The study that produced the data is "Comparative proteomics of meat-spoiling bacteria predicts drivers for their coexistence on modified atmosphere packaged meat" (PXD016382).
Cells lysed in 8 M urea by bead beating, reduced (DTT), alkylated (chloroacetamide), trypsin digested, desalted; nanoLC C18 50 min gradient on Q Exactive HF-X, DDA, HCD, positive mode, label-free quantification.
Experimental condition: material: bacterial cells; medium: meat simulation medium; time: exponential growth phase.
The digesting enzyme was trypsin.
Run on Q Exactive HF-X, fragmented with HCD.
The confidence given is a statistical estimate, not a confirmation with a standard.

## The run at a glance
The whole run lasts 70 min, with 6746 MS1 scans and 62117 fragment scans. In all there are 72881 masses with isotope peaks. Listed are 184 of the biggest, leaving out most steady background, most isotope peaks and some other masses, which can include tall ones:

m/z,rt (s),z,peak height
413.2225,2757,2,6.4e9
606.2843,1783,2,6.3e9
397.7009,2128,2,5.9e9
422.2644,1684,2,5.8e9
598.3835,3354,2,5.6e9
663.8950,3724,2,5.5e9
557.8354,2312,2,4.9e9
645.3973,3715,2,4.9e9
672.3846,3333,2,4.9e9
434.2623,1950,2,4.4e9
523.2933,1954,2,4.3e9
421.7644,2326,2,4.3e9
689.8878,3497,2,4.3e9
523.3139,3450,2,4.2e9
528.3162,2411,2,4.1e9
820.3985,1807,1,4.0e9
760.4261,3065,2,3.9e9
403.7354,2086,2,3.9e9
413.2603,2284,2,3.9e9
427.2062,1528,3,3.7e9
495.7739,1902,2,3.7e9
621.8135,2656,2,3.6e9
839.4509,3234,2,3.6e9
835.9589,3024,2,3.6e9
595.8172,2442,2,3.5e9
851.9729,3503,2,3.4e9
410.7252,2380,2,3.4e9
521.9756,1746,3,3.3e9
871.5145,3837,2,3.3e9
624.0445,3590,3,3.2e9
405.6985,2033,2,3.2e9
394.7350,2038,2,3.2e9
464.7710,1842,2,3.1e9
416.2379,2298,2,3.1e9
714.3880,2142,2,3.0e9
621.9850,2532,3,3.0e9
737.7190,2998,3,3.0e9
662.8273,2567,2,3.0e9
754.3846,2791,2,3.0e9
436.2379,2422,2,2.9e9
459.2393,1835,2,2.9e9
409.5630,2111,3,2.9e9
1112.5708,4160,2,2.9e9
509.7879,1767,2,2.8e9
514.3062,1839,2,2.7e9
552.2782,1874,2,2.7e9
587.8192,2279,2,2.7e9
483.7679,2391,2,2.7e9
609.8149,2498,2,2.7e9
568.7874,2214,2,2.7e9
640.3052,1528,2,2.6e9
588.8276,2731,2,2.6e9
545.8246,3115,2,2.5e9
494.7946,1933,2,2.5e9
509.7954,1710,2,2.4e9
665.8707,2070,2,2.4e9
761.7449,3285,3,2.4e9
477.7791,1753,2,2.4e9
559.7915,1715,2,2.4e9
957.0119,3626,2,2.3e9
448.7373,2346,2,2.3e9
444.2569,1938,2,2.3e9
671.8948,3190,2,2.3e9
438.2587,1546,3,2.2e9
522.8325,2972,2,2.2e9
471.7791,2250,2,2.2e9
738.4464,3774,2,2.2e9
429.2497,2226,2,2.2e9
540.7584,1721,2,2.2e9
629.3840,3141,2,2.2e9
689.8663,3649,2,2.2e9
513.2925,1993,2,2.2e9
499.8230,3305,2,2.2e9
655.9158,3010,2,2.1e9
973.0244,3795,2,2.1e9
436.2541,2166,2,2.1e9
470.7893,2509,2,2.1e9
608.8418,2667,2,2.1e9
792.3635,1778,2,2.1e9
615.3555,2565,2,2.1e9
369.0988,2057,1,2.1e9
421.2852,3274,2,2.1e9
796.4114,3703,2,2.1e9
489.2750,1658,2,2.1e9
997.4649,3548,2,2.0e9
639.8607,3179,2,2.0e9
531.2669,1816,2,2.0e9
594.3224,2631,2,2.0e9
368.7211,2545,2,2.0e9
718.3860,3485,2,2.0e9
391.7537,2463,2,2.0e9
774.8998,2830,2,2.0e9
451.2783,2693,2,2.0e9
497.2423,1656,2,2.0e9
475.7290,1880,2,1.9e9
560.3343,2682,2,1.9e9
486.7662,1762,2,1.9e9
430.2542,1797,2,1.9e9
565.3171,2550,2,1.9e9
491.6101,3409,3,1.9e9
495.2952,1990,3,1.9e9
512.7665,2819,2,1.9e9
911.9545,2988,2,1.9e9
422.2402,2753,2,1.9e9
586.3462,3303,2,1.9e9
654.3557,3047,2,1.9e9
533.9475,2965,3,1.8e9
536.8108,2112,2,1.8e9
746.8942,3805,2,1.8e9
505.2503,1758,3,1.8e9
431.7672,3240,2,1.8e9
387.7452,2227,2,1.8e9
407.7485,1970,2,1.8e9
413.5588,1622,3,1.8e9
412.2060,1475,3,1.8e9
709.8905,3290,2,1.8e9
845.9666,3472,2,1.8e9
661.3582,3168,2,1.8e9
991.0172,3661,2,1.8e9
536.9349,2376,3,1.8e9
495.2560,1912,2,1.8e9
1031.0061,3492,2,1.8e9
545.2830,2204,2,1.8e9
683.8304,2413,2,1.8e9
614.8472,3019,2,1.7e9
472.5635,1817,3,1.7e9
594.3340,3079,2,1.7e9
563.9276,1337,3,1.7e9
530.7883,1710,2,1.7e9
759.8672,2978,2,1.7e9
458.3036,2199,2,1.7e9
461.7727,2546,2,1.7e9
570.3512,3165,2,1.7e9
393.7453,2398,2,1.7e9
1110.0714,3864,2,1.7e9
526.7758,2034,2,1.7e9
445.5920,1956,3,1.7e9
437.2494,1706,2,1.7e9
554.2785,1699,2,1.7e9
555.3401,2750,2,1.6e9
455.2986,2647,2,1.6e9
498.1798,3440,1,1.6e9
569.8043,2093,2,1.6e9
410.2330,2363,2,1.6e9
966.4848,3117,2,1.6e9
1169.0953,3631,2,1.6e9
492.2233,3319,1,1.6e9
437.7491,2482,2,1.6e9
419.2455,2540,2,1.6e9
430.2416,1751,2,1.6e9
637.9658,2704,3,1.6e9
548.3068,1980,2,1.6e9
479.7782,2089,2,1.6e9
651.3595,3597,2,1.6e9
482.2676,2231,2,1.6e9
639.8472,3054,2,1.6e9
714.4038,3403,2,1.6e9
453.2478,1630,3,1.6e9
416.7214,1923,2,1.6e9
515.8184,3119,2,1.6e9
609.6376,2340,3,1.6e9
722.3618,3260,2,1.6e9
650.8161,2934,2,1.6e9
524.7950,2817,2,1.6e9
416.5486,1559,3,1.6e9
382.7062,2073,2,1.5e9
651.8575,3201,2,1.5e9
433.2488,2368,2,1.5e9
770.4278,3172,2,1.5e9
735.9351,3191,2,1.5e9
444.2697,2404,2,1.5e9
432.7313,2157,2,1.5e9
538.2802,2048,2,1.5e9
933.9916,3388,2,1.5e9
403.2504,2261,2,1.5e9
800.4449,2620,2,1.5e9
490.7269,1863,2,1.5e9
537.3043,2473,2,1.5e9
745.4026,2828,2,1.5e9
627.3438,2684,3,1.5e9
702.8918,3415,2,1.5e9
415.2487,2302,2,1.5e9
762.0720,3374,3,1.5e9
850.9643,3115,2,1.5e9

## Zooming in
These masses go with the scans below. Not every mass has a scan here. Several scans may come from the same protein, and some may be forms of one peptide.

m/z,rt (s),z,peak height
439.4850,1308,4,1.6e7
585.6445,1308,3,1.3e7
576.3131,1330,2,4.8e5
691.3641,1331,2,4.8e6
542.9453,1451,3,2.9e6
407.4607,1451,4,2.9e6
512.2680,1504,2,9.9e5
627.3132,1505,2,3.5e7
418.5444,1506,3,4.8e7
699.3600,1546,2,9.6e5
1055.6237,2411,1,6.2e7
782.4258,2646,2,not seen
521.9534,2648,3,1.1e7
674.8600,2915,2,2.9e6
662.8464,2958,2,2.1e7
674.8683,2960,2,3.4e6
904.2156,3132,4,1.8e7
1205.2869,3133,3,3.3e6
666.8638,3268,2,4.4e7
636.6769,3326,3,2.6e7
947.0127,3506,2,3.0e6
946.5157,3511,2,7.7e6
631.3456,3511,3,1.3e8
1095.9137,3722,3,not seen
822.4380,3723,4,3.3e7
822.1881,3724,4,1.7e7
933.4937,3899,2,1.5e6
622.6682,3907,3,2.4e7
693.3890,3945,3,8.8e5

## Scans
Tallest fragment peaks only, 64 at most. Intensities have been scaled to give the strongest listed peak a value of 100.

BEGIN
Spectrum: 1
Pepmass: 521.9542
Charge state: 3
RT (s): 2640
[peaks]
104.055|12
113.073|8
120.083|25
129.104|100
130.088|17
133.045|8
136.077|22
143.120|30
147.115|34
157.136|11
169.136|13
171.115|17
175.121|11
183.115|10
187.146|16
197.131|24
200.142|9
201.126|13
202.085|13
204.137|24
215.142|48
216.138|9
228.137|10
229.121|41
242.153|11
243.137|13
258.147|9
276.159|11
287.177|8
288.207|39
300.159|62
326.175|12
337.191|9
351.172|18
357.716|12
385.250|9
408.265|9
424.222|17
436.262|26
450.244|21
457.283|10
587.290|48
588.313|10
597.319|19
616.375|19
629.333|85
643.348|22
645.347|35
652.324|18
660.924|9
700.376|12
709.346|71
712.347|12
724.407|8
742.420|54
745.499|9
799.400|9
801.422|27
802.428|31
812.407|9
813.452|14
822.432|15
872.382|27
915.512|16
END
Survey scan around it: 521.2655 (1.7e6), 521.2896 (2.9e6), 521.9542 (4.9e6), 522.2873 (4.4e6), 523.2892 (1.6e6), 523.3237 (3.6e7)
Shortlist:
- SKQEIGVIGMAVM(+15.99)GK (prob. 0.99)
Source protein: 6-phosphogluconate dehydrogenase, decarboxylating (CKN69_12565, A0A2R8A235)
Peak labels: imm(M) (104.055), y1-H2O (129.104), y1-NH3 (130.088), y1 (147.115), y2 (204.137), b2 (216.138), y3-CH4SO (287.177), int. EIG (300.159), y3 (351.172), y4 (450.244), y5-CH4SO (457.283), b6 (643.348), y7-CH4SO (645.347), y6 (652.324), y7 (709.346), b7-H2O (724.407), b7 (742.420), y8 (822.432)

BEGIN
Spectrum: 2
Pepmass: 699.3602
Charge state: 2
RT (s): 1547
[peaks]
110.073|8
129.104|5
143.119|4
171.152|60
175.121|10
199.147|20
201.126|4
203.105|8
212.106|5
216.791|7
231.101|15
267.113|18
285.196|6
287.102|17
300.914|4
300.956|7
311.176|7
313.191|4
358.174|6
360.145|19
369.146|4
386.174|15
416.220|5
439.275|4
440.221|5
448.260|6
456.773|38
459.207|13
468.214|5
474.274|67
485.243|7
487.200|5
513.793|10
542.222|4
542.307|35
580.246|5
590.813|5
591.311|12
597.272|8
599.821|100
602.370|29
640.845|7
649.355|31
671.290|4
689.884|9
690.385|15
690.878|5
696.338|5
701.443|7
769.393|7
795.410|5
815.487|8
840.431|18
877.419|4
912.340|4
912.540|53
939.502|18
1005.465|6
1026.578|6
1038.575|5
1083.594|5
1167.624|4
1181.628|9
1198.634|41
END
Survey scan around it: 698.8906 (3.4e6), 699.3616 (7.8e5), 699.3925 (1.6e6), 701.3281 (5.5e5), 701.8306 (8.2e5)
Shortlist:
- TEEVVAEH(+15.99)PDKK (prob. 0.20)
- TEEVVAEHP(+15.99)DKK (prob. 0.20)
- something else (prob. 0.60)
Source protein: 6-phosphogluconate dehydrogenase, decarboxylating (CKN69_12565, A0A2R8A235), if the peptide is right
Peak labels for the first candidate: imm(H) (110.073), y1-H2O (129.104), a2 (203.105), b2 (231.101), b3 (360.145), y6 (769.393), y7 (840.431), y8 (939.502), y9 (1038.575), y10 (1167.624)

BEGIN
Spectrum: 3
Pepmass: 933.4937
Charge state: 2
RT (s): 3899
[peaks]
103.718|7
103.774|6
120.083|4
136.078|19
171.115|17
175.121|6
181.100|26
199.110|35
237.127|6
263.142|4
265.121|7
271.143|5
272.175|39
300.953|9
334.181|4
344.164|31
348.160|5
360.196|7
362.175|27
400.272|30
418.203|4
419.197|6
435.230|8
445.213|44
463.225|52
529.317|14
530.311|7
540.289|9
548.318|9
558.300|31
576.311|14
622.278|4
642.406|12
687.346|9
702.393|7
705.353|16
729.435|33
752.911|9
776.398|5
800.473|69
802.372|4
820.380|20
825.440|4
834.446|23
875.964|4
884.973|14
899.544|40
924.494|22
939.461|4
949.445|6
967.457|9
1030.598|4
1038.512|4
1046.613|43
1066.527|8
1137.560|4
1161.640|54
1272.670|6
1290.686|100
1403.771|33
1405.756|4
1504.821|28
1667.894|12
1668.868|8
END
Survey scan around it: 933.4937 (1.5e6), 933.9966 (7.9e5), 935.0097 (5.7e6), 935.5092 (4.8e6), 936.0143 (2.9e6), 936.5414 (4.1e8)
Shortlist:
- PTYTIEDFVASLEKPR (prob. 0.99)
Source protein: 6-phosphogluconate dehydrogenase, decarboxylating (CKN69_12565, A0A2R8A235)
Peak labels: imm(F) (120.083), imm(Y) (136.078), a2 (171.115), y1 (175.121), b2-H2O (181.100), b2 (199.110), int. TY-CO (237.127), int. TY (265.121), y2 (272.175), a3 (334.181), b3-H2O (344.164), b3 (362.175), y3 (400.272), a4 (435.230), b4-H2O (445.213), b4 (463.225), y4 (529.317), a5 (548.318), b5-H2O (558.300), b5 (576.311), y5 (642.406), b6-H2O (687.346), y12^2+ (702.393), b6 (705.353), y6 (729.435), y13^2+ (752.911), y7 (800.473), b7-H2O (802.372), b7 (820.380), y14-H2O^2+ (825.440), y14^2+ (834.446), y15-H2O^2+ (875.964), y15^2+ (884.973), y8 (899.544), p-H2O^2+ (924.494), a8 (939.461), b8-H2O (949.445), b8 (967.457), y9 (1046.613), b9 (1066.527), b10 (1137.560), y10 (1161.640), y11-H2O (1272.670), y11 (1290.686), y12 (1403.771), y13 (1504.821), y14 (1667.894)

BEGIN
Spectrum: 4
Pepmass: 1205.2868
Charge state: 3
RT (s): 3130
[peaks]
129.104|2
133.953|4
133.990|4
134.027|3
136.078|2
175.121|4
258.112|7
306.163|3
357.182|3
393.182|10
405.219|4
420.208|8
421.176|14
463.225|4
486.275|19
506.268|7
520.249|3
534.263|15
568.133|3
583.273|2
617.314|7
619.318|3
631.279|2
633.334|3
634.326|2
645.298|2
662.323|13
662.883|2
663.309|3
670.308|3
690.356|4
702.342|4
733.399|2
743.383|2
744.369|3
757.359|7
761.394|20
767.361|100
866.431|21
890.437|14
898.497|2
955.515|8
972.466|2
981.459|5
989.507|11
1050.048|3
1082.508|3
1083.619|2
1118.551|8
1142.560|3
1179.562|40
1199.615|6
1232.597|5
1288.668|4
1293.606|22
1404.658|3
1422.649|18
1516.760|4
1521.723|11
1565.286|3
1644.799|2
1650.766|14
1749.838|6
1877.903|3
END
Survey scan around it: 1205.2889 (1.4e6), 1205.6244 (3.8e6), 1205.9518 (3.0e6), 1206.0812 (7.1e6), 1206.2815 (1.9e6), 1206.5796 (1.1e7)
Shortlist:
- RNEELDQSGINFIGTGVSGGEEGALKGPAIMPGGQK (prob. 0.90)
Source protein: 6-phosphogluconate dehydrogenase, decarboxylating (CKN69_12565, A0A2R8A235)
Peak labels: y1-H2O (129.104), y5 (486.275), y6 (617.314), y14^2+ (662.883), b12^2+ (702.342), b6 (757.359), b16^2+ (866.431), y9 (898.497), y10 (955.515), y11 (1083.619), b10 (1142.560), p-NH3^3+ (1199.615), b13 (1516.760)

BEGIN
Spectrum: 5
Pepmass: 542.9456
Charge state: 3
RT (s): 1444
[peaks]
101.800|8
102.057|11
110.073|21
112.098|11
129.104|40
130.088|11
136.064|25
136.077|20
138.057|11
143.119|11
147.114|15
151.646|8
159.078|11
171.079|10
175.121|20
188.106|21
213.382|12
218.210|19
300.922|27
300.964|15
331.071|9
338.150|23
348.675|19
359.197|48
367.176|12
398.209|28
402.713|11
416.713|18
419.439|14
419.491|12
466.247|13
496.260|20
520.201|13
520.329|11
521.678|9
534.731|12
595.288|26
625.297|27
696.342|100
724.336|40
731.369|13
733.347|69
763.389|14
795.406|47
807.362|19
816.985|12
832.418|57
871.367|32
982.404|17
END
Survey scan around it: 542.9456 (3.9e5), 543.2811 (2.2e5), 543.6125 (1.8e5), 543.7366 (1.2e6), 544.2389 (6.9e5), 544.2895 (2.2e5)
Shortlist:
- TGSKTEEVVAEHPDK (prob. 0.99)
Source protein: 6-phosphogluconate dehydrogenase, decarboxylating (CKN69_12565, A0A2R8A235)
Peak labels: imm(E) (102.057), imm(H) (110.073), y1-H2O (129.104), y1-NH3 (130.088), y1 (147.114), b2 (159.078), int. AEH (338.150), y6^2+ (348.675), y3 (359.197), b7^2+ (367.176), y7^2+ (398.209), b8^2+ (416.713), b9^2+ (466.247), y4 (496.260), y5 (625.297), y6 (696.342), b7 (733.347), y14^2+ (763.389), y7 (795.406), b8 (832.418)

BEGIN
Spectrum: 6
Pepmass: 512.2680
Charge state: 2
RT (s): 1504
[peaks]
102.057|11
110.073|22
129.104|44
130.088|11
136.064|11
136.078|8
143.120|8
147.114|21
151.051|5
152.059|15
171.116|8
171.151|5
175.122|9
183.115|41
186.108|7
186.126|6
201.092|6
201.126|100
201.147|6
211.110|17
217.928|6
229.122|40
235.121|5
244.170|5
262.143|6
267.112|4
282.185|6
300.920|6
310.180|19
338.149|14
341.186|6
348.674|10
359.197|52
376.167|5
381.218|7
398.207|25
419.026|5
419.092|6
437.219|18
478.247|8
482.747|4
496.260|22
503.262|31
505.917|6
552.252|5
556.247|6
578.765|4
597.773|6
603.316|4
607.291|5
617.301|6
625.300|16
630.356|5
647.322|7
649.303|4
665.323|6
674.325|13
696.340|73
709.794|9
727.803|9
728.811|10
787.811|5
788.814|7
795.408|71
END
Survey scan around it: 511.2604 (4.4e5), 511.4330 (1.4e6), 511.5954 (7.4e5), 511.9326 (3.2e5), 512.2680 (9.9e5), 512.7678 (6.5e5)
Against scan 5, this peptide measures about 603.29 Da lighter. The peaks in common include scan 5's y1, y3, y4, y5, y6, y6^2+, y7 and y7^2+. Moved by the same mass: that scan's b8 to 229.122 (b2 here).
Shortlist:
- EVVAEHPDK (prob. 0.99)
Source protein: 6-phosphogluconate dehydrogenase, decarboxylating (CKN69_12565, A0A2R8A235)
Peak labels: a1 (102.057), imm(H) (110.073), y1-H2O (129.104), y1-NH3 (130.088), int. VA-CO (143.120), y1 (147.114), int. VA (171.116), a2 (201.126), b2-H2O (211.110), b2 (229.122), int. HP (235.121), y2 (262.143), int. EH (267.112), b3-H2O (310.180), int. AEH (338.149), y3-H2O (341.186), y6^2+ (348.674), y3 (359.197), b4-H2O (381.218), y7^2+ (398.207), int. VAEH (437.219), y4-H2O (478.247), y4 (496.260), p-H2O^2+ (503.262), y5-H2O (607.291), y5 (625.300), b6-H2O (647.322), y6 (696.340), y7 (795.408)

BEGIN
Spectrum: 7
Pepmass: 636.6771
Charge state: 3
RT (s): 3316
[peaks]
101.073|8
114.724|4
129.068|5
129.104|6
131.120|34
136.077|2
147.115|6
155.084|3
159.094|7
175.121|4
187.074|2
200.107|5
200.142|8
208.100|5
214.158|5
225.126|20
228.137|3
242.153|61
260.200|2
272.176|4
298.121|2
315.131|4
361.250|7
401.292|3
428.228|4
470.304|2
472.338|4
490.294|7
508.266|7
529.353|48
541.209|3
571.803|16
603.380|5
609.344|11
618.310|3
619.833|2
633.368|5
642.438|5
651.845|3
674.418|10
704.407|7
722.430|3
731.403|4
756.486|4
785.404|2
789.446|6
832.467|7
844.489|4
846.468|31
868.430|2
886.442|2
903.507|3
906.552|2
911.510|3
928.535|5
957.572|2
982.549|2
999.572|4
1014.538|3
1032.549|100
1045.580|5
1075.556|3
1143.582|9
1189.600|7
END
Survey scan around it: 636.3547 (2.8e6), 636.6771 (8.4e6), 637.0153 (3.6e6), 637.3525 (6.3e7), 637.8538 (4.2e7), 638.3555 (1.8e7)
Shortlist:
- AGAPTDM(+15.99)TIQALLPHLDK (prob. 0.90)
Source protein: 6-phosphogluconate dehydrogenase, decarboxylating (CKN69_12565, A0A2R8A235)
Peak labels: a2 (101.073), b2 (129.068), y1-H2O (129.104), y1 (147.115), b3 (200.107), y5 (609.344), y6 (722.430), y8 (906.552)

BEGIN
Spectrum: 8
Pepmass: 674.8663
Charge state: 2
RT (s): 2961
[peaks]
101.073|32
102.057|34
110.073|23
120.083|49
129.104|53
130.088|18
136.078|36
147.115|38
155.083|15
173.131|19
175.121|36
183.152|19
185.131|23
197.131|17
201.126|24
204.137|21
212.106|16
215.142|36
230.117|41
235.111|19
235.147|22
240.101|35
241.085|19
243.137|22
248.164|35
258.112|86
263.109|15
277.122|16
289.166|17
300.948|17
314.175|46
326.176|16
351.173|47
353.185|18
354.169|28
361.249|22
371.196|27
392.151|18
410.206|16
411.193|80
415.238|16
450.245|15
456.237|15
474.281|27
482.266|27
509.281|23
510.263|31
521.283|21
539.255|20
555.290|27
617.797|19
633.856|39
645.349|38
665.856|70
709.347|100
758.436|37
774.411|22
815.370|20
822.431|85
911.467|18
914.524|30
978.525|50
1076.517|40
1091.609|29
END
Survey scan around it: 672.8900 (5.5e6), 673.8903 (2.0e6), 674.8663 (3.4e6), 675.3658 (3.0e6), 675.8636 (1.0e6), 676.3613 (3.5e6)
Compared with scan 1, this peptide measures about 215.12 Da lighter. The peaks in common include scan 1's y1, y2, y3, y4, y7 and y8.
Shortlist:
- QEIGVIGMAVM(+15.99)GK (prob. 0.90)
Source protein: 6-phosphogluconate dehydrogenase, decarboxylating (CKN69_12565, A0A2R8A235)
Peak labels: a1 (101.073), imm(E) (102.057), y1-H2O (129.104), y1-NH3 (130.088), y1 (147.115), y2 (204.137), int. EI-CO (215.142), a2 (230.117), b2-H2O (240.101), b2-NH3 (241.085), int. EI (243.137), b2 (258.112), y3 (351.173), b3-H2O (353.185), b3-NH3 (354.169), b3 (371.196), b4-H2O (410.206), b4-NH3 (411.193), y4 (450.245), b5-H2O (509.281), b5-NH3 (510.263), y5 (521.283), y7-CH4SO (645.349), p-H2O^2+ (665.856), y7 (709.347), y8-CH4SO (758.436), y8 (822.431), y10-CH4SO (914.524), y10 (978.525), y11 (1091.609)

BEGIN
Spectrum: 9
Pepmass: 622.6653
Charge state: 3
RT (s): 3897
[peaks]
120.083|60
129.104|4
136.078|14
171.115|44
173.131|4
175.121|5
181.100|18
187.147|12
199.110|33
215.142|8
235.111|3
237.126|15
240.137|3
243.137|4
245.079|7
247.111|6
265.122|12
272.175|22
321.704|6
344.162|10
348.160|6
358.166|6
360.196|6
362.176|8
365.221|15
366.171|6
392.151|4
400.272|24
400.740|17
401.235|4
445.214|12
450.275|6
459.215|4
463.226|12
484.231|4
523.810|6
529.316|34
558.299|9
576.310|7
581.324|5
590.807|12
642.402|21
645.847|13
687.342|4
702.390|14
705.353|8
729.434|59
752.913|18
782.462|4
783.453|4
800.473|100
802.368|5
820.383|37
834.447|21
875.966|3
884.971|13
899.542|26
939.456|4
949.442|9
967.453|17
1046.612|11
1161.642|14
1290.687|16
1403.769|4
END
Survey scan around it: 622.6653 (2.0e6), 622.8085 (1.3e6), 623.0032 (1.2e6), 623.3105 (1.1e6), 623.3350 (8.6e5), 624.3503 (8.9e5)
The same neutral mass as scan 3, in a different charge state and at about the same time. Shared peaks include scan 3's y9, y10, y11, y12, y12^2+, y13^2+, y14^2+ and y15^2+.
Shortlist:
- PTYTIEDFVASLEKPR (prob. 0.99)
Source protein: 6-phosphogluconate dehydrogenase, decarboxylating (CKN69_12565, A0A2R8A235)
Peak labels: imm(F) (120.083), imm(Y) (136.078), a2 (171.115), y1 (175.121), b2-H2O (181.100), int. TI-CO (187.147), b2 (199.110), int. TI (215.142), int. TY-CO (237.126), int. IE (243.137), int. ED (245.079), int. TY-H2O (247.111), int. TY (265.122), y2 (272.175), y5^2+ (321.704), b3-H2O (344.162), int. TYT-H2O (348.160), int. IED (358.166), b3 (362.176), y6^2+ (365.221), int. TYT (366.171), int. EDF (392.151), y3 (400.272), y7^2+ (400.740), b4-H2O (445.214), y8^2+ (450.275), int. TIED (459.215), b4 (463.226), y9^2+ (523.810), y4 (529.316), b5-H2O (558.299), b5 (576.310), y10^2+ (581.324), y5 (642.402), y11^2+ (645.847), b6-H2O (687.342), y12^2+ (702.390), b6 (705.353), y6 (729.434), y13^2+ (752.913), y7-H2O (782.462), y7-NH3 (783.453), y7 (800.473), b7-H2O (802.368), b7 (820.383), y14^2+ (834.447), y15-H2O^2+ (875.966), y15^2+ (884.971), y8 (899.542), a8 (939.456), b8-H2O (949.442), b8 (967.453), y9 (1046.612), y10 (1161.642), y11 (1290.687), y12 (1403.769)

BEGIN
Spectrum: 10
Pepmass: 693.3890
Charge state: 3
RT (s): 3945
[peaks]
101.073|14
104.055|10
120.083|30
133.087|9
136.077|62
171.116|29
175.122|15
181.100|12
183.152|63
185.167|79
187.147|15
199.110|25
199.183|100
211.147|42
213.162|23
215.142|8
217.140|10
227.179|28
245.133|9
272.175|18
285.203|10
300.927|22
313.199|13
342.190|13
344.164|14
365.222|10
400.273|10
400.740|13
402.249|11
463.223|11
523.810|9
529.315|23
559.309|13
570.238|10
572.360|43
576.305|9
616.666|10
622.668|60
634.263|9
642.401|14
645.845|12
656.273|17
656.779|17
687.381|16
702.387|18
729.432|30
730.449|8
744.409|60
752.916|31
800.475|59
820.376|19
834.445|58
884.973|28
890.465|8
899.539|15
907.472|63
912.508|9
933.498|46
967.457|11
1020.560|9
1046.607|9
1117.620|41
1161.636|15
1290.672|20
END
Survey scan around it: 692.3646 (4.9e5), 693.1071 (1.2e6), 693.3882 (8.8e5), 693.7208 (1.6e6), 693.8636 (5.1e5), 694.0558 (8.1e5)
Against scan 9, this peptide measures about 212.17 Da heavier. Shared peaks include scan 9's y9^2+, y10, y11, y11^2+, y12^2+, y13^2+, y14^2+ and y15^2+.
Shortlist:
- LVPTYTIEDFVASLEKPR (prob. 0.99)
Source protein: 6-phosphogluconate dehydrogenase, decarboxylating (CKN69_12565, A0A2R8A235)
Peak labels: imm(F) (120.083), imm(Y) (136.077), int. VA (171.116), y1 (175.122), int. PT-H2O (181.100), a2 (185.167), int. TI-CO (187.147), int. PT (199.110), b2 (213.162), int. TI (215.142), y2 (272.175), y6^2+ (365.222), y3 (400.273), y7^2+ (400.740), int. PTYT (463.223), y9^2+ (523.810), y4 (529.315), y16^3+ (622.668), y5 (642.401), y11^2+ (645.845), p-H2O^3+ (687.381), y12^2+ (702.387), y6 (729.432), y13-NH3^2+ (744.409), y13^2+ (752.916), y7 (800.475), y14^2+ (834.445), y15^2+ (884.973), y8 (899.539), y16^2+ (933.498), y9 (1046.607), y10 (1161.636), y11 (1290.672)

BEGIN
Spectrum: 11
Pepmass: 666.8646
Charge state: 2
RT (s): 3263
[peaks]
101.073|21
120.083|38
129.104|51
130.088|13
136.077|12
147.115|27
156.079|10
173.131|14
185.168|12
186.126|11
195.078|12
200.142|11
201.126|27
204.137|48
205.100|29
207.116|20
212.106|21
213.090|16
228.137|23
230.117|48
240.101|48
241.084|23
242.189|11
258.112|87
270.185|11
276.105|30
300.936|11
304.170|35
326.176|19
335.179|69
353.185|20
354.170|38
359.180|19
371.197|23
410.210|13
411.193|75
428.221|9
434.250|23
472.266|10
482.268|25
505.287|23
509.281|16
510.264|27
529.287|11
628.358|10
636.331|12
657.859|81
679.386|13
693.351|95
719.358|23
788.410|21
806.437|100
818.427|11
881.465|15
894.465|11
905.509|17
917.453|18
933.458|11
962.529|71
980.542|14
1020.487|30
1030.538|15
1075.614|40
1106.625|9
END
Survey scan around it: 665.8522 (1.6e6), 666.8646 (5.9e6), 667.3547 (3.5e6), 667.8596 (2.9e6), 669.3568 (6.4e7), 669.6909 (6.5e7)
Relative to scan 8, the neutral mass is about 16.00 Da lighter. Shared peaks include that scan's b2, b3, y1 and y2. Moved by the same mass: scan 8's y3 to 335.179, y4 to 434.250, y5 to 505.287, y7 to 693.351, y8 to 806.437.
Shortlist:
- QEIGVIGMAVMGK (prob. 0.99)
Source protein: 6-phosphogluconate dehydrogenase, decarboxylating (CKN69_12565, A0A2R8A235)
Peak labels: a1 (101.073), y1-H2O (129.104), y1-NH3 (130.088), y1 (147.115), y2-H2O (186.126), y2 (204.137), a2 (230.117), b2-H2O (240.101), b2-NH3 (241.084), b2 (258.112), int. IGV (270.185), y3 (335.179), b3-H2O (353.185), b3-NH3 (354.170), int. GMAV (359.180), b3 (371.197), b4-H2O (410.210), b4-NH3 (411.193), b4 (428.221), y4 (434.250), y5 (505.287), b5-H2O (509.281), b5-NH3 (510.264), y6 (636.331), p-H2O^2+ (657.859), b7-H2O (679.386), y7 (693.351), y8 (806.437), b9-H2O (881.465), y9 (905.509), y10 (962.529), b10-H2O (980.542), y11 (1075.614)
Probably mixed in: LSISDVGDMIQR, 2+, precursor 667.35. Ions: b2 (201.126), y6 (719.358), y7 (818.427), y8 (933.458), y9 (1020.487)

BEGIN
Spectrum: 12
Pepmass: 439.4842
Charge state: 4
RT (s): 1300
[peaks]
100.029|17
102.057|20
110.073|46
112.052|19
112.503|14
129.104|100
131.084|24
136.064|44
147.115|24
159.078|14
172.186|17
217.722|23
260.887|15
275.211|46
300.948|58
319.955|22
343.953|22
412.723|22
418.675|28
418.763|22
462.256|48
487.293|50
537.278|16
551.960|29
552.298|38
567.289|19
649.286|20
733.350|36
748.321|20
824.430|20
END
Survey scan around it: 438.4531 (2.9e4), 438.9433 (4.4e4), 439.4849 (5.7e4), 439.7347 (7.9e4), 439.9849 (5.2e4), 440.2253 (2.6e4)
Relative to scan 5, this peptide measures about 128.09 Da heavier. Recurring here: scan 5's b2, b7 and y1. Moved by the same mass, divided by the ion's charge: that scan's y3 to 487.293 (y4 here), y6 to 824.430 (y7 here), y6^2+ to 412.723 (y7^2+ here), y7^2+ to 462.256 (y8^2+ here).
Shortlist:
- TGSKTEEVVAEHPDKK (prob. 0.98)
Source protein: 6-phosphogluconate dehydrogenase, decarboxylating (CKN69_12565, A0A2R8A235)
Peak labels: imm(E) (102.057), imm(H) (110.073), y1-H2O (129.104), a2 (131.084), y1 (147.115), b2 (159.078), y2 (275.211), y7^2+ (412.723), y8^2+ (462.256), y4 (487.293), y15^3+ (551.960), y15^3+ 13C (552.298), b7 (733.350), y7 (824.430)

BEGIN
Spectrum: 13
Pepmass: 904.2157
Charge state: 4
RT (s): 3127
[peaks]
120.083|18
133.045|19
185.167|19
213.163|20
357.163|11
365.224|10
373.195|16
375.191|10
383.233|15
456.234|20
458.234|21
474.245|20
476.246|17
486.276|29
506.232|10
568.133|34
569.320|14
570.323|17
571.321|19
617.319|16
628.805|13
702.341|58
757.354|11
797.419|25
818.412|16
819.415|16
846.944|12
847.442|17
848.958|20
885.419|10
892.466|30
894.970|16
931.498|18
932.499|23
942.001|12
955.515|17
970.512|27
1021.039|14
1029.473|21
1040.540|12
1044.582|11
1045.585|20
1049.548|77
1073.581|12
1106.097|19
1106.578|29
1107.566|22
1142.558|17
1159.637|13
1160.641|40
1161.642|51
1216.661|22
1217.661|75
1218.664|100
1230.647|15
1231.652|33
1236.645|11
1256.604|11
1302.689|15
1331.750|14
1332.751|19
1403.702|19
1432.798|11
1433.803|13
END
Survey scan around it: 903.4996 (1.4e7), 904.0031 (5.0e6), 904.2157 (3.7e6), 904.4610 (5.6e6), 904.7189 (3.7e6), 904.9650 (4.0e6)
Same neutral mass as scan 4, in a different charge state and at about the same time. The peaks in common include that scan's b6, b10, b12^2+, y5, y6 and y10.
Shortlist:
- RNEELDQSGINFIGTGVSGGEEGALKGPAIMPGGQK (prob. 0.90)
Source protein: 6-phosphogluconate dehydrogenase, decarboxylating (CKN69_12565, A0A2R8A235)
Peak labels: imm(F) (120.083), y5 (486.276), b9-H2O^2+ (506.232), y6 (617.319), b11^2+ (628.805), b12^2+ (702.341), b6 (757.354), b7 (885.419), y19^2+ (892.466), y20^2+ (942.001), y10 (955.515), y21^2+ (970.512), y22^2+ (1021.039), b9 (1029.473), y23-H2O^2+ (1040.540), y23^2+ (1049.548), y24^2+ (1106.097), b10 (1142.558), y26^2+ (1236.645), b11 (1256.604)
Probably mixed in: AAMETAGEIINSAELER, 2+, precursor 902.95. Ions: y7 (818.412), y8 (931.498), y9 (1044.582), y11 (1230.647)

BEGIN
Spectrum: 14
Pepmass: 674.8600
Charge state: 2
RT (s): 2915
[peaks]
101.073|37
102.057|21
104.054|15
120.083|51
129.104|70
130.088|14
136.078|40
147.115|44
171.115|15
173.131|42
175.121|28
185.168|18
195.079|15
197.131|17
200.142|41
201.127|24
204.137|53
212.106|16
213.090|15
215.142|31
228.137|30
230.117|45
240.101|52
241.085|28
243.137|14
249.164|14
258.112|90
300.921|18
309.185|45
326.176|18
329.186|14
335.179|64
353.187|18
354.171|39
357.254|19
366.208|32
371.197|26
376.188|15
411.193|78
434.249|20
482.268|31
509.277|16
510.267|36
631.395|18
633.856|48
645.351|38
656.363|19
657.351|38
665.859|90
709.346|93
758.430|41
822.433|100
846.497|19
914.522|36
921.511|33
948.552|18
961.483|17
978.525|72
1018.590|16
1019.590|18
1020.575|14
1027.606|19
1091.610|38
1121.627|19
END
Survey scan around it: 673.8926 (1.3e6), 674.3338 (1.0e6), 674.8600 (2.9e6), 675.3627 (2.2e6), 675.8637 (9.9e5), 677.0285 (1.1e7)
The same precursor as scan 8. A modification may sit on another residue here, which would move the fragments between the two sites. The peaks in common include that scan's b2, b3, y1, y2, y7, y8, y10 and y11.
Shortlist:
- QEIGVIGM(+15.99)AVMGK (prob. 0.99)
Source protein: 6-phosphogluconate dehydrogenase, decarboxylating (CKN69_12565, A0A2R8A235)
Peak labels: a1 (101.073), imm(E) (102.057), imm(M) (104.054), y1-H2O (129.104), y1-NH3 (130.088), y1 (147.115), int. IG (171.115), y2 (204.137), int. EI-CO (215.142), a2 (230.117), b2-H2O (240.101), b2-NH3 (241.085), int. EI (243.137), b2 (258.112), y3 (335.179), b3-H2O (353.187), b3-NH3 (354.171), b3 (371.197), b4-NH3 (411.193), y4 (434.249), b5-H2O (509.277), b5-NH3 (510.267), y7-CH4SO (645.351), p-H2O^2+ (665.859), y7 (709.346), y8-CH4SO (758.430), y8 (822.433), y10-CH4SO (914.522), y10 (978.525), y11-CH4SO (1027.606), y11 (1091.610)

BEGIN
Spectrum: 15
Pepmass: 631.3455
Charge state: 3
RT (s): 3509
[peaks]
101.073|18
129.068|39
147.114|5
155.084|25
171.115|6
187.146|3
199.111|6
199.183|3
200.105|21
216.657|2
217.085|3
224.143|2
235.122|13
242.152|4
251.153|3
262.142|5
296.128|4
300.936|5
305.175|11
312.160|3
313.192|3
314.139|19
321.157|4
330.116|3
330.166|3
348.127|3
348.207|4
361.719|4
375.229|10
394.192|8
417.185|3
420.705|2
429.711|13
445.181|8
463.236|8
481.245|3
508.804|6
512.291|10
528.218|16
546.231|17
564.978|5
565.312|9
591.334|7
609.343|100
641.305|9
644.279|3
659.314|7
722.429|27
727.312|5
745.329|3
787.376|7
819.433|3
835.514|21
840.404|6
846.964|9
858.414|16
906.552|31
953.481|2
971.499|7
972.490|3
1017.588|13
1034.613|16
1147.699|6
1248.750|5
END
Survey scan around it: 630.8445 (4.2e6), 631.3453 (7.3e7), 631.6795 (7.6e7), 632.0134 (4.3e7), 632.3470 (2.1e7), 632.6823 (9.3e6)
Against scan 7, the neutral mass is about 15.99 Da lighter. The peaks in common include that scan's b2, b3, y1, y5, y6 and y8.
Shortlist:
- AGAPTDMTIQALLPHLDK (prob. 0.99)
Source protein: 6-phosphogluconate dehydrogenase, decarboxylating (CKN69_12565, A0A2R8A235)
Peak labels: a2 (101.073), b2 (129.068), y1 (147.114), int. PT-CO (171.115), int. PT (199.111), b3 (200.105), int. TD (217.085), int. PH (235.122), int. IQ (242.152), int. HL (251.153), y2 (262.142), int. PTD-H2O (296.128), y5^2+ (305.175), int. IQA (313.192), int. PTD (314.139), int. TDM-H2O (330.116), int. TDM (348.127), int. LPH (348.207), y6^2+ (361.719), y3 (375.229), int. PTDM (445.181), int. PHLD (463.236), y9-H2O^2+ (508.804), y4 (512.291), int. PTDMT (546.231), y15^3+ (564.978), y15^3+ 13C (565.312), y5-H2O (591.334), y5 (609.343), b7 (644.279), int. PTDMTI (659.314), y6 (722.429), b8-H2O (727.312), b8 (745.329), y7 (835.514), b9-H2O (840.404), y15^2+ (846.964), b9 (858.414), y8 (906.552), y9-NH3 (1017.588), y9 (1034.613), y10 (1147.699), y11 (1248.750)

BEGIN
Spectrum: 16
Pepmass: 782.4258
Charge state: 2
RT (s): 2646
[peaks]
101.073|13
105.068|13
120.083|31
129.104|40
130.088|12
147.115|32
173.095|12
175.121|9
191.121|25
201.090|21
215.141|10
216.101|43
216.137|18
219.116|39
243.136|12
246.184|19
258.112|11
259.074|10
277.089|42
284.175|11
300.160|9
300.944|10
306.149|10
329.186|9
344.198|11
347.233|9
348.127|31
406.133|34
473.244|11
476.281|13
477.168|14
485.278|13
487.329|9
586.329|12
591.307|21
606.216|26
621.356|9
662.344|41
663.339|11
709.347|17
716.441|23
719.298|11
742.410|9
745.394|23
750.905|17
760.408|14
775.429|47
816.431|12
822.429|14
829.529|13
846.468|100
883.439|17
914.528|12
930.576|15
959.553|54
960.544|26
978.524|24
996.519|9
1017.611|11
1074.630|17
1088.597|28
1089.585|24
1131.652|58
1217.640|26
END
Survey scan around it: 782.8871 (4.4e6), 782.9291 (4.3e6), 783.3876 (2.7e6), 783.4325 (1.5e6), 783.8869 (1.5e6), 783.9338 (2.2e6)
The same neutral mass as scan 1, in a different charge state and at about the same time. The peaks in common include scan 1's b2, b7, y1, y7 and y8.
Shortlist:
- SKQEIGVIGMAVM(+15.99)GK (prob. 0.55)
- SKQEIGVIGM(+15.99)AVMGK (prob. 0.35)
Source protein: 6-phosphogluconate dehydrogenase, decarboxylating (CKN69_12565, A0A2R8A235)
Peak labels for the first candidate: imm(Q) (101.073), y1-H2O (129.104), y1-NH3 (130.088), y1 (147.115), b2 (216.137), b3 (344.198), b4 (473.244), b5 (586.329), y7 (709.347), b7 (742.410), y8 (822.429), y10-CH4SO (914.528), y10 (978.524)
Probably mixed in: AEM(+15.99)EEIALADETVK, 2+, precursor 782.89. Ions: b2 (201.090), y2 (246.184), y3 (347.233), b3 (348.127), y4 (476.281), b4 (477.168), y5 (591.307), b5 (606.216), y6 (662.344), b6 (719.298), y7 (775.429), y8 (846.468), y9 (959.553), y10 (1088.597), y11 (1217.640)

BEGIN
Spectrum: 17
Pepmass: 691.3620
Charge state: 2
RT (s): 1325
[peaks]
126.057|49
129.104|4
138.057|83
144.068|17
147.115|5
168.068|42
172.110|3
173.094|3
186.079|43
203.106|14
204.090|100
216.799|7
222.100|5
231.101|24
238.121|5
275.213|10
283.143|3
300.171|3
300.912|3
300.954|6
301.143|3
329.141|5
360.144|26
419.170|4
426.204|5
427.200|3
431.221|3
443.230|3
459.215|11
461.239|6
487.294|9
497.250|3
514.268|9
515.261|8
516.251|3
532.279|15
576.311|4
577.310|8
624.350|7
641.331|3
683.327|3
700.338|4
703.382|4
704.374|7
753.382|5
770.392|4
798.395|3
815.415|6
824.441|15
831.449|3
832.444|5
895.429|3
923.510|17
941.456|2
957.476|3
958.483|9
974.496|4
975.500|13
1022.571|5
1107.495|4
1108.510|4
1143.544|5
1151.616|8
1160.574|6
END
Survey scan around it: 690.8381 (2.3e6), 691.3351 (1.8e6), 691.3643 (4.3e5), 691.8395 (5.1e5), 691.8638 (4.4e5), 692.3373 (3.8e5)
Compared with scan 12, this peptide measures about 373.20 Da lighter. Shared peaks include scan 12's y1, y2, y4 and y7. Moved by the same mass: that scan's b7 to 360.144 (b3 here).
Shortlist:
- TEEVVAEHPDKK (prob. 0.99)
Source protein: 6-phosphogluconate dehydrogenase, decarboxylating (CKN69_12565, A0A2R8A235)
Peak labels: y1-H2O (129.104), y1 (147.115), a2 (203.106), b2 (231.101), y2 (275.213), b3 (360.144), a4 (431.221), b4 (459.215), y4 (487.294), y10^2+ (576.311), y5 (624.350), y6 (753.382), y7 (824.441), b8 (895.429), y8 (923.510), y9 (1022.571), b10 (1107.495), y10 (1151.616)

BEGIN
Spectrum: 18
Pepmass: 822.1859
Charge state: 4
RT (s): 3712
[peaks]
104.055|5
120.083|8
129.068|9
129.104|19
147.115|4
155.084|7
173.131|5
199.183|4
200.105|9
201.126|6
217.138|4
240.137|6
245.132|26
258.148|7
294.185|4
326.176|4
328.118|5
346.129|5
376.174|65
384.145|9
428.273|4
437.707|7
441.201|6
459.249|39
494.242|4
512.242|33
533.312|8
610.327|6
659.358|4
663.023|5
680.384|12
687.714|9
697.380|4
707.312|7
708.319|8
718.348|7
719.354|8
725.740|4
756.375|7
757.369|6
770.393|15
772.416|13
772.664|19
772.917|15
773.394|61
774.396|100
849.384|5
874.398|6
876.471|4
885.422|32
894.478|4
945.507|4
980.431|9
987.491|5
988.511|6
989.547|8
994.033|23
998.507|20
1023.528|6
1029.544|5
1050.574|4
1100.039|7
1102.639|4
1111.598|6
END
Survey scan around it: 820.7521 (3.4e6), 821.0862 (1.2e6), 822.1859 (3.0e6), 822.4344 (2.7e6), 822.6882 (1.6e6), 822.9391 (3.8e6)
Compared with scan 7, the neutral mass is about 1377.71 Da heavier. Recurring here: scan 7's b2, b3 and y1.
Shortlist:
- AGAPTDM(+15.99)TIQALLPHLDKGDILIDGGNTFFK (prob. 0.90)
Source protein: 6-phosphogluconate dehydrogenase, decarboxylating (CKN69_12565, A0A2R8A235)
Peak labels: imm(M) (104.055), imm(F) (120.083), b2 (129.068), y1-H2O (129.104), y1 (147.115), b3 (200.105), y2 (294.185), y18^3+ (663.023), y7 (770.393), y28^4+ (772.416), y28^4+ 13C (772.664), y28^4+ 13C2 (772.917), y8 (885.422), b18^2+ (945.507), y18^2+ (994.033), y9 (998.507), y28^3+ (1029.544), y19^2+ (1050.574), y10 (1111.598)

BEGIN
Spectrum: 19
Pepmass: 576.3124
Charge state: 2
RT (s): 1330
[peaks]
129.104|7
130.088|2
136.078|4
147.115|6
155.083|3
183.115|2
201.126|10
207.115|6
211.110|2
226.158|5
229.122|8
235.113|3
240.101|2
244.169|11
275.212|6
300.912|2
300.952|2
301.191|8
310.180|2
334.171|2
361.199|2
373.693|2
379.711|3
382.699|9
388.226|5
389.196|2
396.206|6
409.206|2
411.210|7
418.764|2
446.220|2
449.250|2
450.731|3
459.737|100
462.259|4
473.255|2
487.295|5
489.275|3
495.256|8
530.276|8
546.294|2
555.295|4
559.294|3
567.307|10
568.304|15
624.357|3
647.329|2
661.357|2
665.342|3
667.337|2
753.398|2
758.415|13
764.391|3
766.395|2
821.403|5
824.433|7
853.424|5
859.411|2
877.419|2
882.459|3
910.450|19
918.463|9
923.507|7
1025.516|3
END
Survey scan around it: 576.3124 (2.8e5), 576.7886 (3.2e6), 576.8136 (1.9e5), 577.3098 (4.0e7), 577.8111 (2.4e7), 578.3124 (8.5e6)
Compared with scan 6, this peptide measures about 128.09 Da heavier. Shared peaks include that scan's b2 and y1. Moved by the same mass: that scan's y3 to 487.295 (y4 here), y4 to 624.357 (y5 here), y5 to 753.398 (y6 here), y6 to 824.433 (y7 here), y7 to 923.507 (y8 here).
Shortlist:
- EVVAEHPDKK (prob. 0.99)
Source protein: 6-phosphogluconate dehydrogenase, decarboxylating (CKN69_12565, A0A2R8A235)
Peak labels: y1-H2O (129.104), y1-NH3 (130.088), y1 (147.115), a2 (201.126), b2-H2O (211.110), b2 (229.122), y2 (275.212), b3-H2O (310.180), y8^2+ (462.259), y4 (487.295), p-H2O^2+ (567.307), y5 (624.357), b6-H2O (647.329), b6 (665.342), y6 (753.398), y7 (824.433), b8-H2O (859.411), b8 (877.419), y8 (923.507)

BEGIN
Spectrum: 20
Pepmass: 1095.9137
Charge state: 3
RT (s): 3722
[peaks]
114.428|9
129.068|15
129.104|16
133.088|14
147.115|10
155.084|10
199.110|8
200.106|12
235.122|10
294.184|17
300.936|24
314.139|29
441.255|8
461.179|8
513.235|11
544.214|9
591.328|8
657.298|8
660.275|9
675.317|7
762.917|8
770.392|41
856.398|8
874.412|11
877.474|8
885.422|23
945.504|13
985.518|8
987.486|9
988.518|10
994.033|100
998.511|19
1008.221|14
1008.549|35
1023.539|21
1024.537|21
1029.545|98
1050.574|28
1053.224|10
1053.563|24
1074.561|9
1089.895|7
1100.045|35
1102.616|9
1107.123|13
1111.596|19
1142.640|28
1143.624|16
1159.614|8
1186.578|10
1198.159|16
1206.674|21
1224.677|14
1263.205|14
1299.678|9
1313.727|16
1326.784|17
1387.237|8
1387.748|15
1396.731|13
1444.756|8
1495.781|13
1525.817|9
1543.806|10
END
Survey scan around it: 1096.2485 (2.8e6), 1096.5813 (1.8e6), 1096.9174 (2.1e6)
Same neutral mass as scan 18, at another charge and at about the same time. Recurring here: that scan's y2, y7, y8, y9, y10, y18^2+, y19^2+ and y28^3+.
Shortlist:
- AGAPTDM(+15.99)TIQALLPHLDKGDILIDGGNTFFK (prob. 0.99)
Source protein: 6-phosphogluconate dehydrogenase, decarboxylating (CKN69_12565, A0A2R8A235)
Peak labels: b2 (129.068), y1-H2O (129.104), y1 (147.115), int. PT (199.110), b3 (200.106), int. PH (235.122), y2 (294.184), int. PTD (314.139), y3 (441.255), int. PTDM(+15.99) (461.179), b6 (513.235), int. PHLDK (591.328), b7 (660.275), y14^2+ (762.917), y7 (770.392), b9-H2O (856.398), b9 (874.412), y8 (885.422), b18^2+ (945.504), y18-NH3^2+ (985.518), y18^2+ (994.033), y9 (998.511), y28^3+ (1029.545), y19^2+ (1050.574), y29^3+ (1053.224), y29^3+ 13C (1053.563), p-H2O^3+ (1089.895), y20^2+ (1107.123), y10 (1111.596), y21^2+ (1142.640), b12 (1186.578), y22-NH3^2+ (1198.159), y22^2+ (1206.674), y11 (1224.677), y23^2+ (1263.205), b13 (1299.678), y24^2+ (1313.727), y25^2+ (1387.237), y25^2+ 13C (1387.748), b14 (1396.731), y26^2+ (1444.756), y28^2+ (1543.806)

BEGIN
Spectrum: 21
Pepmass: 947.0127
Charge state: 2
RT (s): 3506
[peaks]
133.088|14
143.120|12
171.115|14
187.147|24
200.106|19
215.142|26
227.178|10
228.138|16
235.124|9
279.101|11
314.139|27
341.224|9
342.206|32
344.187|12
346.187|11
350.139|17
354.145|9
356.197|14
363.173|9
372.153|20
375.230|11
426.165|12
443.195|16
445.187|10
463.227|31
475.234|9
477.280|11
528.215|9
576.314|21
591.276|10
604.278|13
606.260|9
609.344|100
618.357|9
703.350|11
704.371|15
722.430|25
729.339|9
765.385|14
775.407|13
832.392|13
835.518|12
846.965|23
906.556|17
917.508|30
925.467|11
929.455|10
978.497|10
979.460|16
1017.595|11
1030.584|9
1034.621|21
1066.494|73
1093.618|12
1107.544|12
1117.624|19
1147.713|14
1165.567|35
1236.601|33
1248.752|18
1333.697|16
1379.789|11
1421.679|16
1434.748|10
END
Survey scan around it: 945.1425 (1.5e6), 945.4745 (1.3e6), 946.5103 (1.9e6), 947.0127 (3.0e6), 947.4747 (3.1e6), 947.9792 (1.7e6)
Shortlist:
- AGAPTDMTIQALLPHLDK at M+1 (prob. 0.90)
Source protein: 6-phosphogluconate dehydrogenase, decarboxylating (CKN69_12565, A0A2R8A235)
Peak labels: b3 (200.106), int. PTD (314.139), int. MTI (346.187), y3 (375.230), y5 (609.344), y6 (722.430), y7 (835.518), y15^2+ (846.965), y8 (906.556), y9-NH3 (1017.595), y9 (1034.621), y11 (1248.752), y12 (1379.789)

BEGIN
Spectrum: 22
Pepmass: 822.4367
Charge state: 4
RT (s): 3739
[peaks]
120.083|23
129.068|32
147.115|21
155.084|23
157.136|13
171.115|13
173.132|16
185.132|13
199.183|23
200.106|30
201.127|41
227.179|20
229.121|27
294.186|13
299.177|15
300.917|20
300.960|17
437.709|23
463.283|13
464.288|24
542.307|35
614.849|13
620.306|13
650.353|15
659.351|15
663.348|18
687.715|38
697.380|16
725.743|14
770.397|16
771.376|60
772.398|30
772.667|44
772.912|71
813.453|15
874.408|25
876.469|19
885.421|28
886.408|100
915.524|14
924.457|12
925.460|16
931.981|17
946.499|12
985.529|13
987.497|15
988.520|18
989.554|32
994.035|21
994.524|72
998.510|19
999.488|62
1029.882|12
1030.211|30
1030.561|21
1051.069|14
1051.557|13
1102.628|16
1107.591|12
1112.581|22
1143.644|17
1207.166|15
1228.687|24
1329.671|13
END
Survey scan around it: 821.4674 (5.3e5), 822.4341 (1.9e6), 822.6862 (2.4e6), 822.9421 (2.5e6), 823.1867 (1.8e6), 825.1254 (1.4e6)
Compared with scan 20, this peptide measures about 1.00 Da heavier. Recurring here: that scan's b2, b3, b9, y1 and y2. Shifted by that mass, divided by the ion's charge: that scan's y7 to 771.376, y8 to 886.408, y9 to 999.488, y10 to 1112.581, y18^2+ to 994.524.
Shortlist:
- AGAPTDM(+15.99)TIQALLPHLDKGDILIDGGN(+0.98)TFFK (prob. 0.85)
- something else (prob. 0.15)
Source protein: 6-phosphogluconate dehydrogenase, decarboxylating (CKN69_12565, A0A2R8A235)
Peak labels: imm(F) (120.083), b2 (129.068), y1 (147.115), b3 (200.106), y2 (294.186), y4 (542.307), y18^3+ (663.348), y7 (771.376), b9 (874.408), y8 (886.408), y18-H2O^2+ (985.529), y18^2+ (994.524), b29^3+ (998.510), y9 (999.488), y28^3+ (1029.882), y28^3+ 13C (1030.211), y19^2+ (1051.069), y10 (1112.581), y22^2+ (1207.166)

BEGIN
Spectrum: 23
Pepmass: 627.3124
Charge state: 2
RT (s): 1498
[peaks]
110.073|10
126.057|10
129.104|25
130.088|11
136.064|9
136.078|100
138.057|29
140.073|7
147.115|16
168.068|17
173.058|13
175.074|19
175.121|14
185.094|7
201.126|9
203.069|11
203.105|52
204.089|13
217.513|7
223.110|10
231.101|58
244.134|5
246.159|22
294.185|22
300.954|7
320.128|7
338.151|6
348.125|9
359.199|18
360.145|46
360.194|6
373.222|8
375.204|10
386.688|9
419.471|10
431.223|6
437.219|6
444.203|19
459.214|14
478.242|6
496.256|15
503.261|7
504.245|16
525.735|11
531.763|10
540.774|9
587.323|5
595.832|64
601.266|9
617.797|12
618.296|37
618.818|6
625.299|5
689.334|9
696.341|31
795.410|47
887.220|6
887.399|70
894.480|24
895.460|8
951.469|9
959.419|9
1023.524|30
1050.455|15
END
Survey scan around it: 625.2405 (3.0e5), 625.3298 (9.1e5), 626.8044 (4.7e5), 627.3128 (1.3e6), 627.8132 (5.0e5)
Against scan 17, this peptide measures about 128.10 Da lighter. The peaks in common include that scan's b2, b3, b4 and y1. Moved by the same mass: that scan's y4 to 359.199 (y3 here), y5 to 496.256 (y4 here), y7 to 696.341 (y6 here), y8 to 795.410 (y7 here), y9 to 894.480 (y8 here).
Shortlist:
- TEEVVAEHPDK (prob. 0.99)
Source protein: 6-phosphogluconate dehydrogenase, decarboxylating (CKN69_12565, A0A2R8A235)
Peak labels: imm(H) (110.073), y1-H2O (129.104), y1-NH3 (130.088), y1 (147.115), a2 (203.105), b2 (231.101), y2-H2O (244.134), int. AEH (338.151), y3 (359.199), b3 (360.145), int. VAEH (437.219), b4 (459.214), y4-H2O (478.242), y4 (496.256), y9-H2O^2+ (503.261), y5 (625.299), y6 (696.341), y7 (795.410), y8 (894.480), y9 (1023.524)

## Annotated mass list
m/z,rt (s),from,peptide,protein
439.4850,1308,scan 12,TGSKTEEVVAEHPDKK,"6-phosphogluconate dehydrogenase, decarboxylating (A0A2R8A235)"
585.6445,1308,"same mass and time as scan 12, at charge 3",TGSKTEEVVAEHPDKK,"6-phosphogluconate dehydrogenase, decarboxylating (A0A2R8A235)"
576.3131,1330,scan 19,EVVAEHPDKK,"6-phosphogluconate dehydrogenase, decarboxylating (A0A2R8A235)"
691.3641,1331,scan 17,TEEVVAEHPDKK,"6-phosphogluconate dehydrogenase, decarboxylating (A0A2R8A235)"
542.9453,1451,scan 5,TGSKTEEVVAEHPDK,"6-phosphogluconate dehydrogenase, decarboxylating (A0A2R8A235)"
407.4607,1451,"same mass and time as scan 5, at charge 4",TGSKTEEVVAEHPDK,"6-phosphogluconate dehydrogenase, decarboxylating (A0A2R8A235)"
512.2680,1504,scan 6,EVVAEHPDK,"6-phosphogluconate dehydrogenase, decarboxylating (A0A2R8A235)"
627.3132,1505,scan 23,TEEVVAEHPDK,"6-phosphogluconate dehydrogenase, decarboxylating (A0A2R8A235)"
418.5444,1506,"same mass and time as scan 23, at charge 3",TEEVVAEHPDK,"6-phosphogluconate dehydrogenase, decarboxylating (A0A2R8A235)"
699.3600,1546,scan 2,TEEVVAEH(+15.99)PDKK (only a guess),"6-phosphogluconate dehydrogenase, decarboxylating (A0A2R8A235), if the peptide is right"
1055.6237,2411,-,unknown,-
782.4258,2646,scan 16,SKQEIGVIGMAVM(+15.99)GK (site uncertain),"6-phosphogluconate dehydrogenase, decarboxylating (A0A2R8A235)"
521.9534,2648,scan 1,SKQEIGVIGMAVM(+15.99)GK,"6-phosphogluconate dehydrogenase, decarboxylating (A0A2R8A235)"
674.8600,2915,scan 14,QEIGVIGM(+15.99)AVMGK,"6-phosphogluconate dehydrogenase, decarboxylating (A0A2R8A235)"
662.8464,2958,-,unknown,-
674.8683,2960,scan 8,QEIGVIGMAVM(+15.99)GK,"6-phosphogluconate dehydrogenase, decarboxylating (A0A2R8A235)"
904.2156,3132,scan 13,RNEELDQSGINFIGTGVSGGEEGALKGPAIMPGGQK,"6-phosphogluconate dehydrogenase, decarboxylating (A0A2R8A235)"
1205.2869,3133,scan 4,RNEELDQSGINFIGTGVSGGEEGALKGPAIMPGGQK,"6-phosphogluconate dehydrogenase, decarboxylating (A0A2R8A235)"
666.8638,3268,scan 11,QEIGVIGMAVMGK,"6-phosphogluconate dehydrogenase, decarboxylating (A0A2R8A235)"
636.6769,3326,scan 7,AGAPTDM(+15.99)TIQALLPHLDK,"6-phosphogluconate dehydrogenase, decarboxylating (A0A2R8A235)"
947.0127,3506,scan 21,AGAPTDMTIQALLPHLDK at M+1,"6-phosphogluconate dehydrogenase, decarboxylating (A0A2R8A235)"
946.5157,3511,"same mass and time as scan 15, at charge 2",AGAPTDMTIQALLPHLDK,"6-phosphogluconate dehydrogenase, decarboxylating (A0A2R8A235)"
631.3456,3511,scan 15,AGAPTDMTIQALLPHLDK,"6-phosphogluconate dehydrogenase, decarboxylating (A0A2R8A235)"
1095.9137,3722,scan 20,AGAPTDM(+15.99)TIQALLPHLDKGDILIDGGNTFFK,"6-phosphogluconate dehydrogenase, decarboxylating (A0A2R8A235)"
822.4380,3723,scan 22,AGAPTDM(+15.99)TIQALLPHLDKGDILIDGGN(+0.98)TFFK,"6-phosphogluconate dehydrogenase, decarboxylating (A0A2R8A235)"
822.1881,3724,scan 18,AGAPTDM(+15.99)TIQALLPHLDKGDILIDGGNTFFK,"6-phosphogluconate dehydrogenase, decarboxylating (A0A2R8A235)"
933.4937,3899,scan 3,PTYTIEDFVASLEKPR,"6-phosphogluconate dehydrogenase, decarboxylating (A0A2R8A235)"
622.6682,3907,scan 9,PTYTIEDFVASLEKPR,"6-phosphogluconate dehydrogenase, decarboxylating (A0A2R8A235)"
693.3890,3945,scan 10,LVPTYTIEDFVASLEKPR,"6-phosphogluconate dehydrogenase, decarboxylating (A0A2R8A235)"

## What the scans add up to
- Scans 1, 3, 4, 5, 6, 7, 8, 9, 10, 11, 12, 13, 14, 15, 16, 17, 18, 19, 20, 21, 22 and 23: 13 peptides of 6-phosphogluconate dehydrogenase, decarboxylating (CKN69_12565, A0A2R8A235). These scans cover residues 2-16, 35-68, 76-106 and 111-146 of its 475 residues. Scan 2 may belong here too.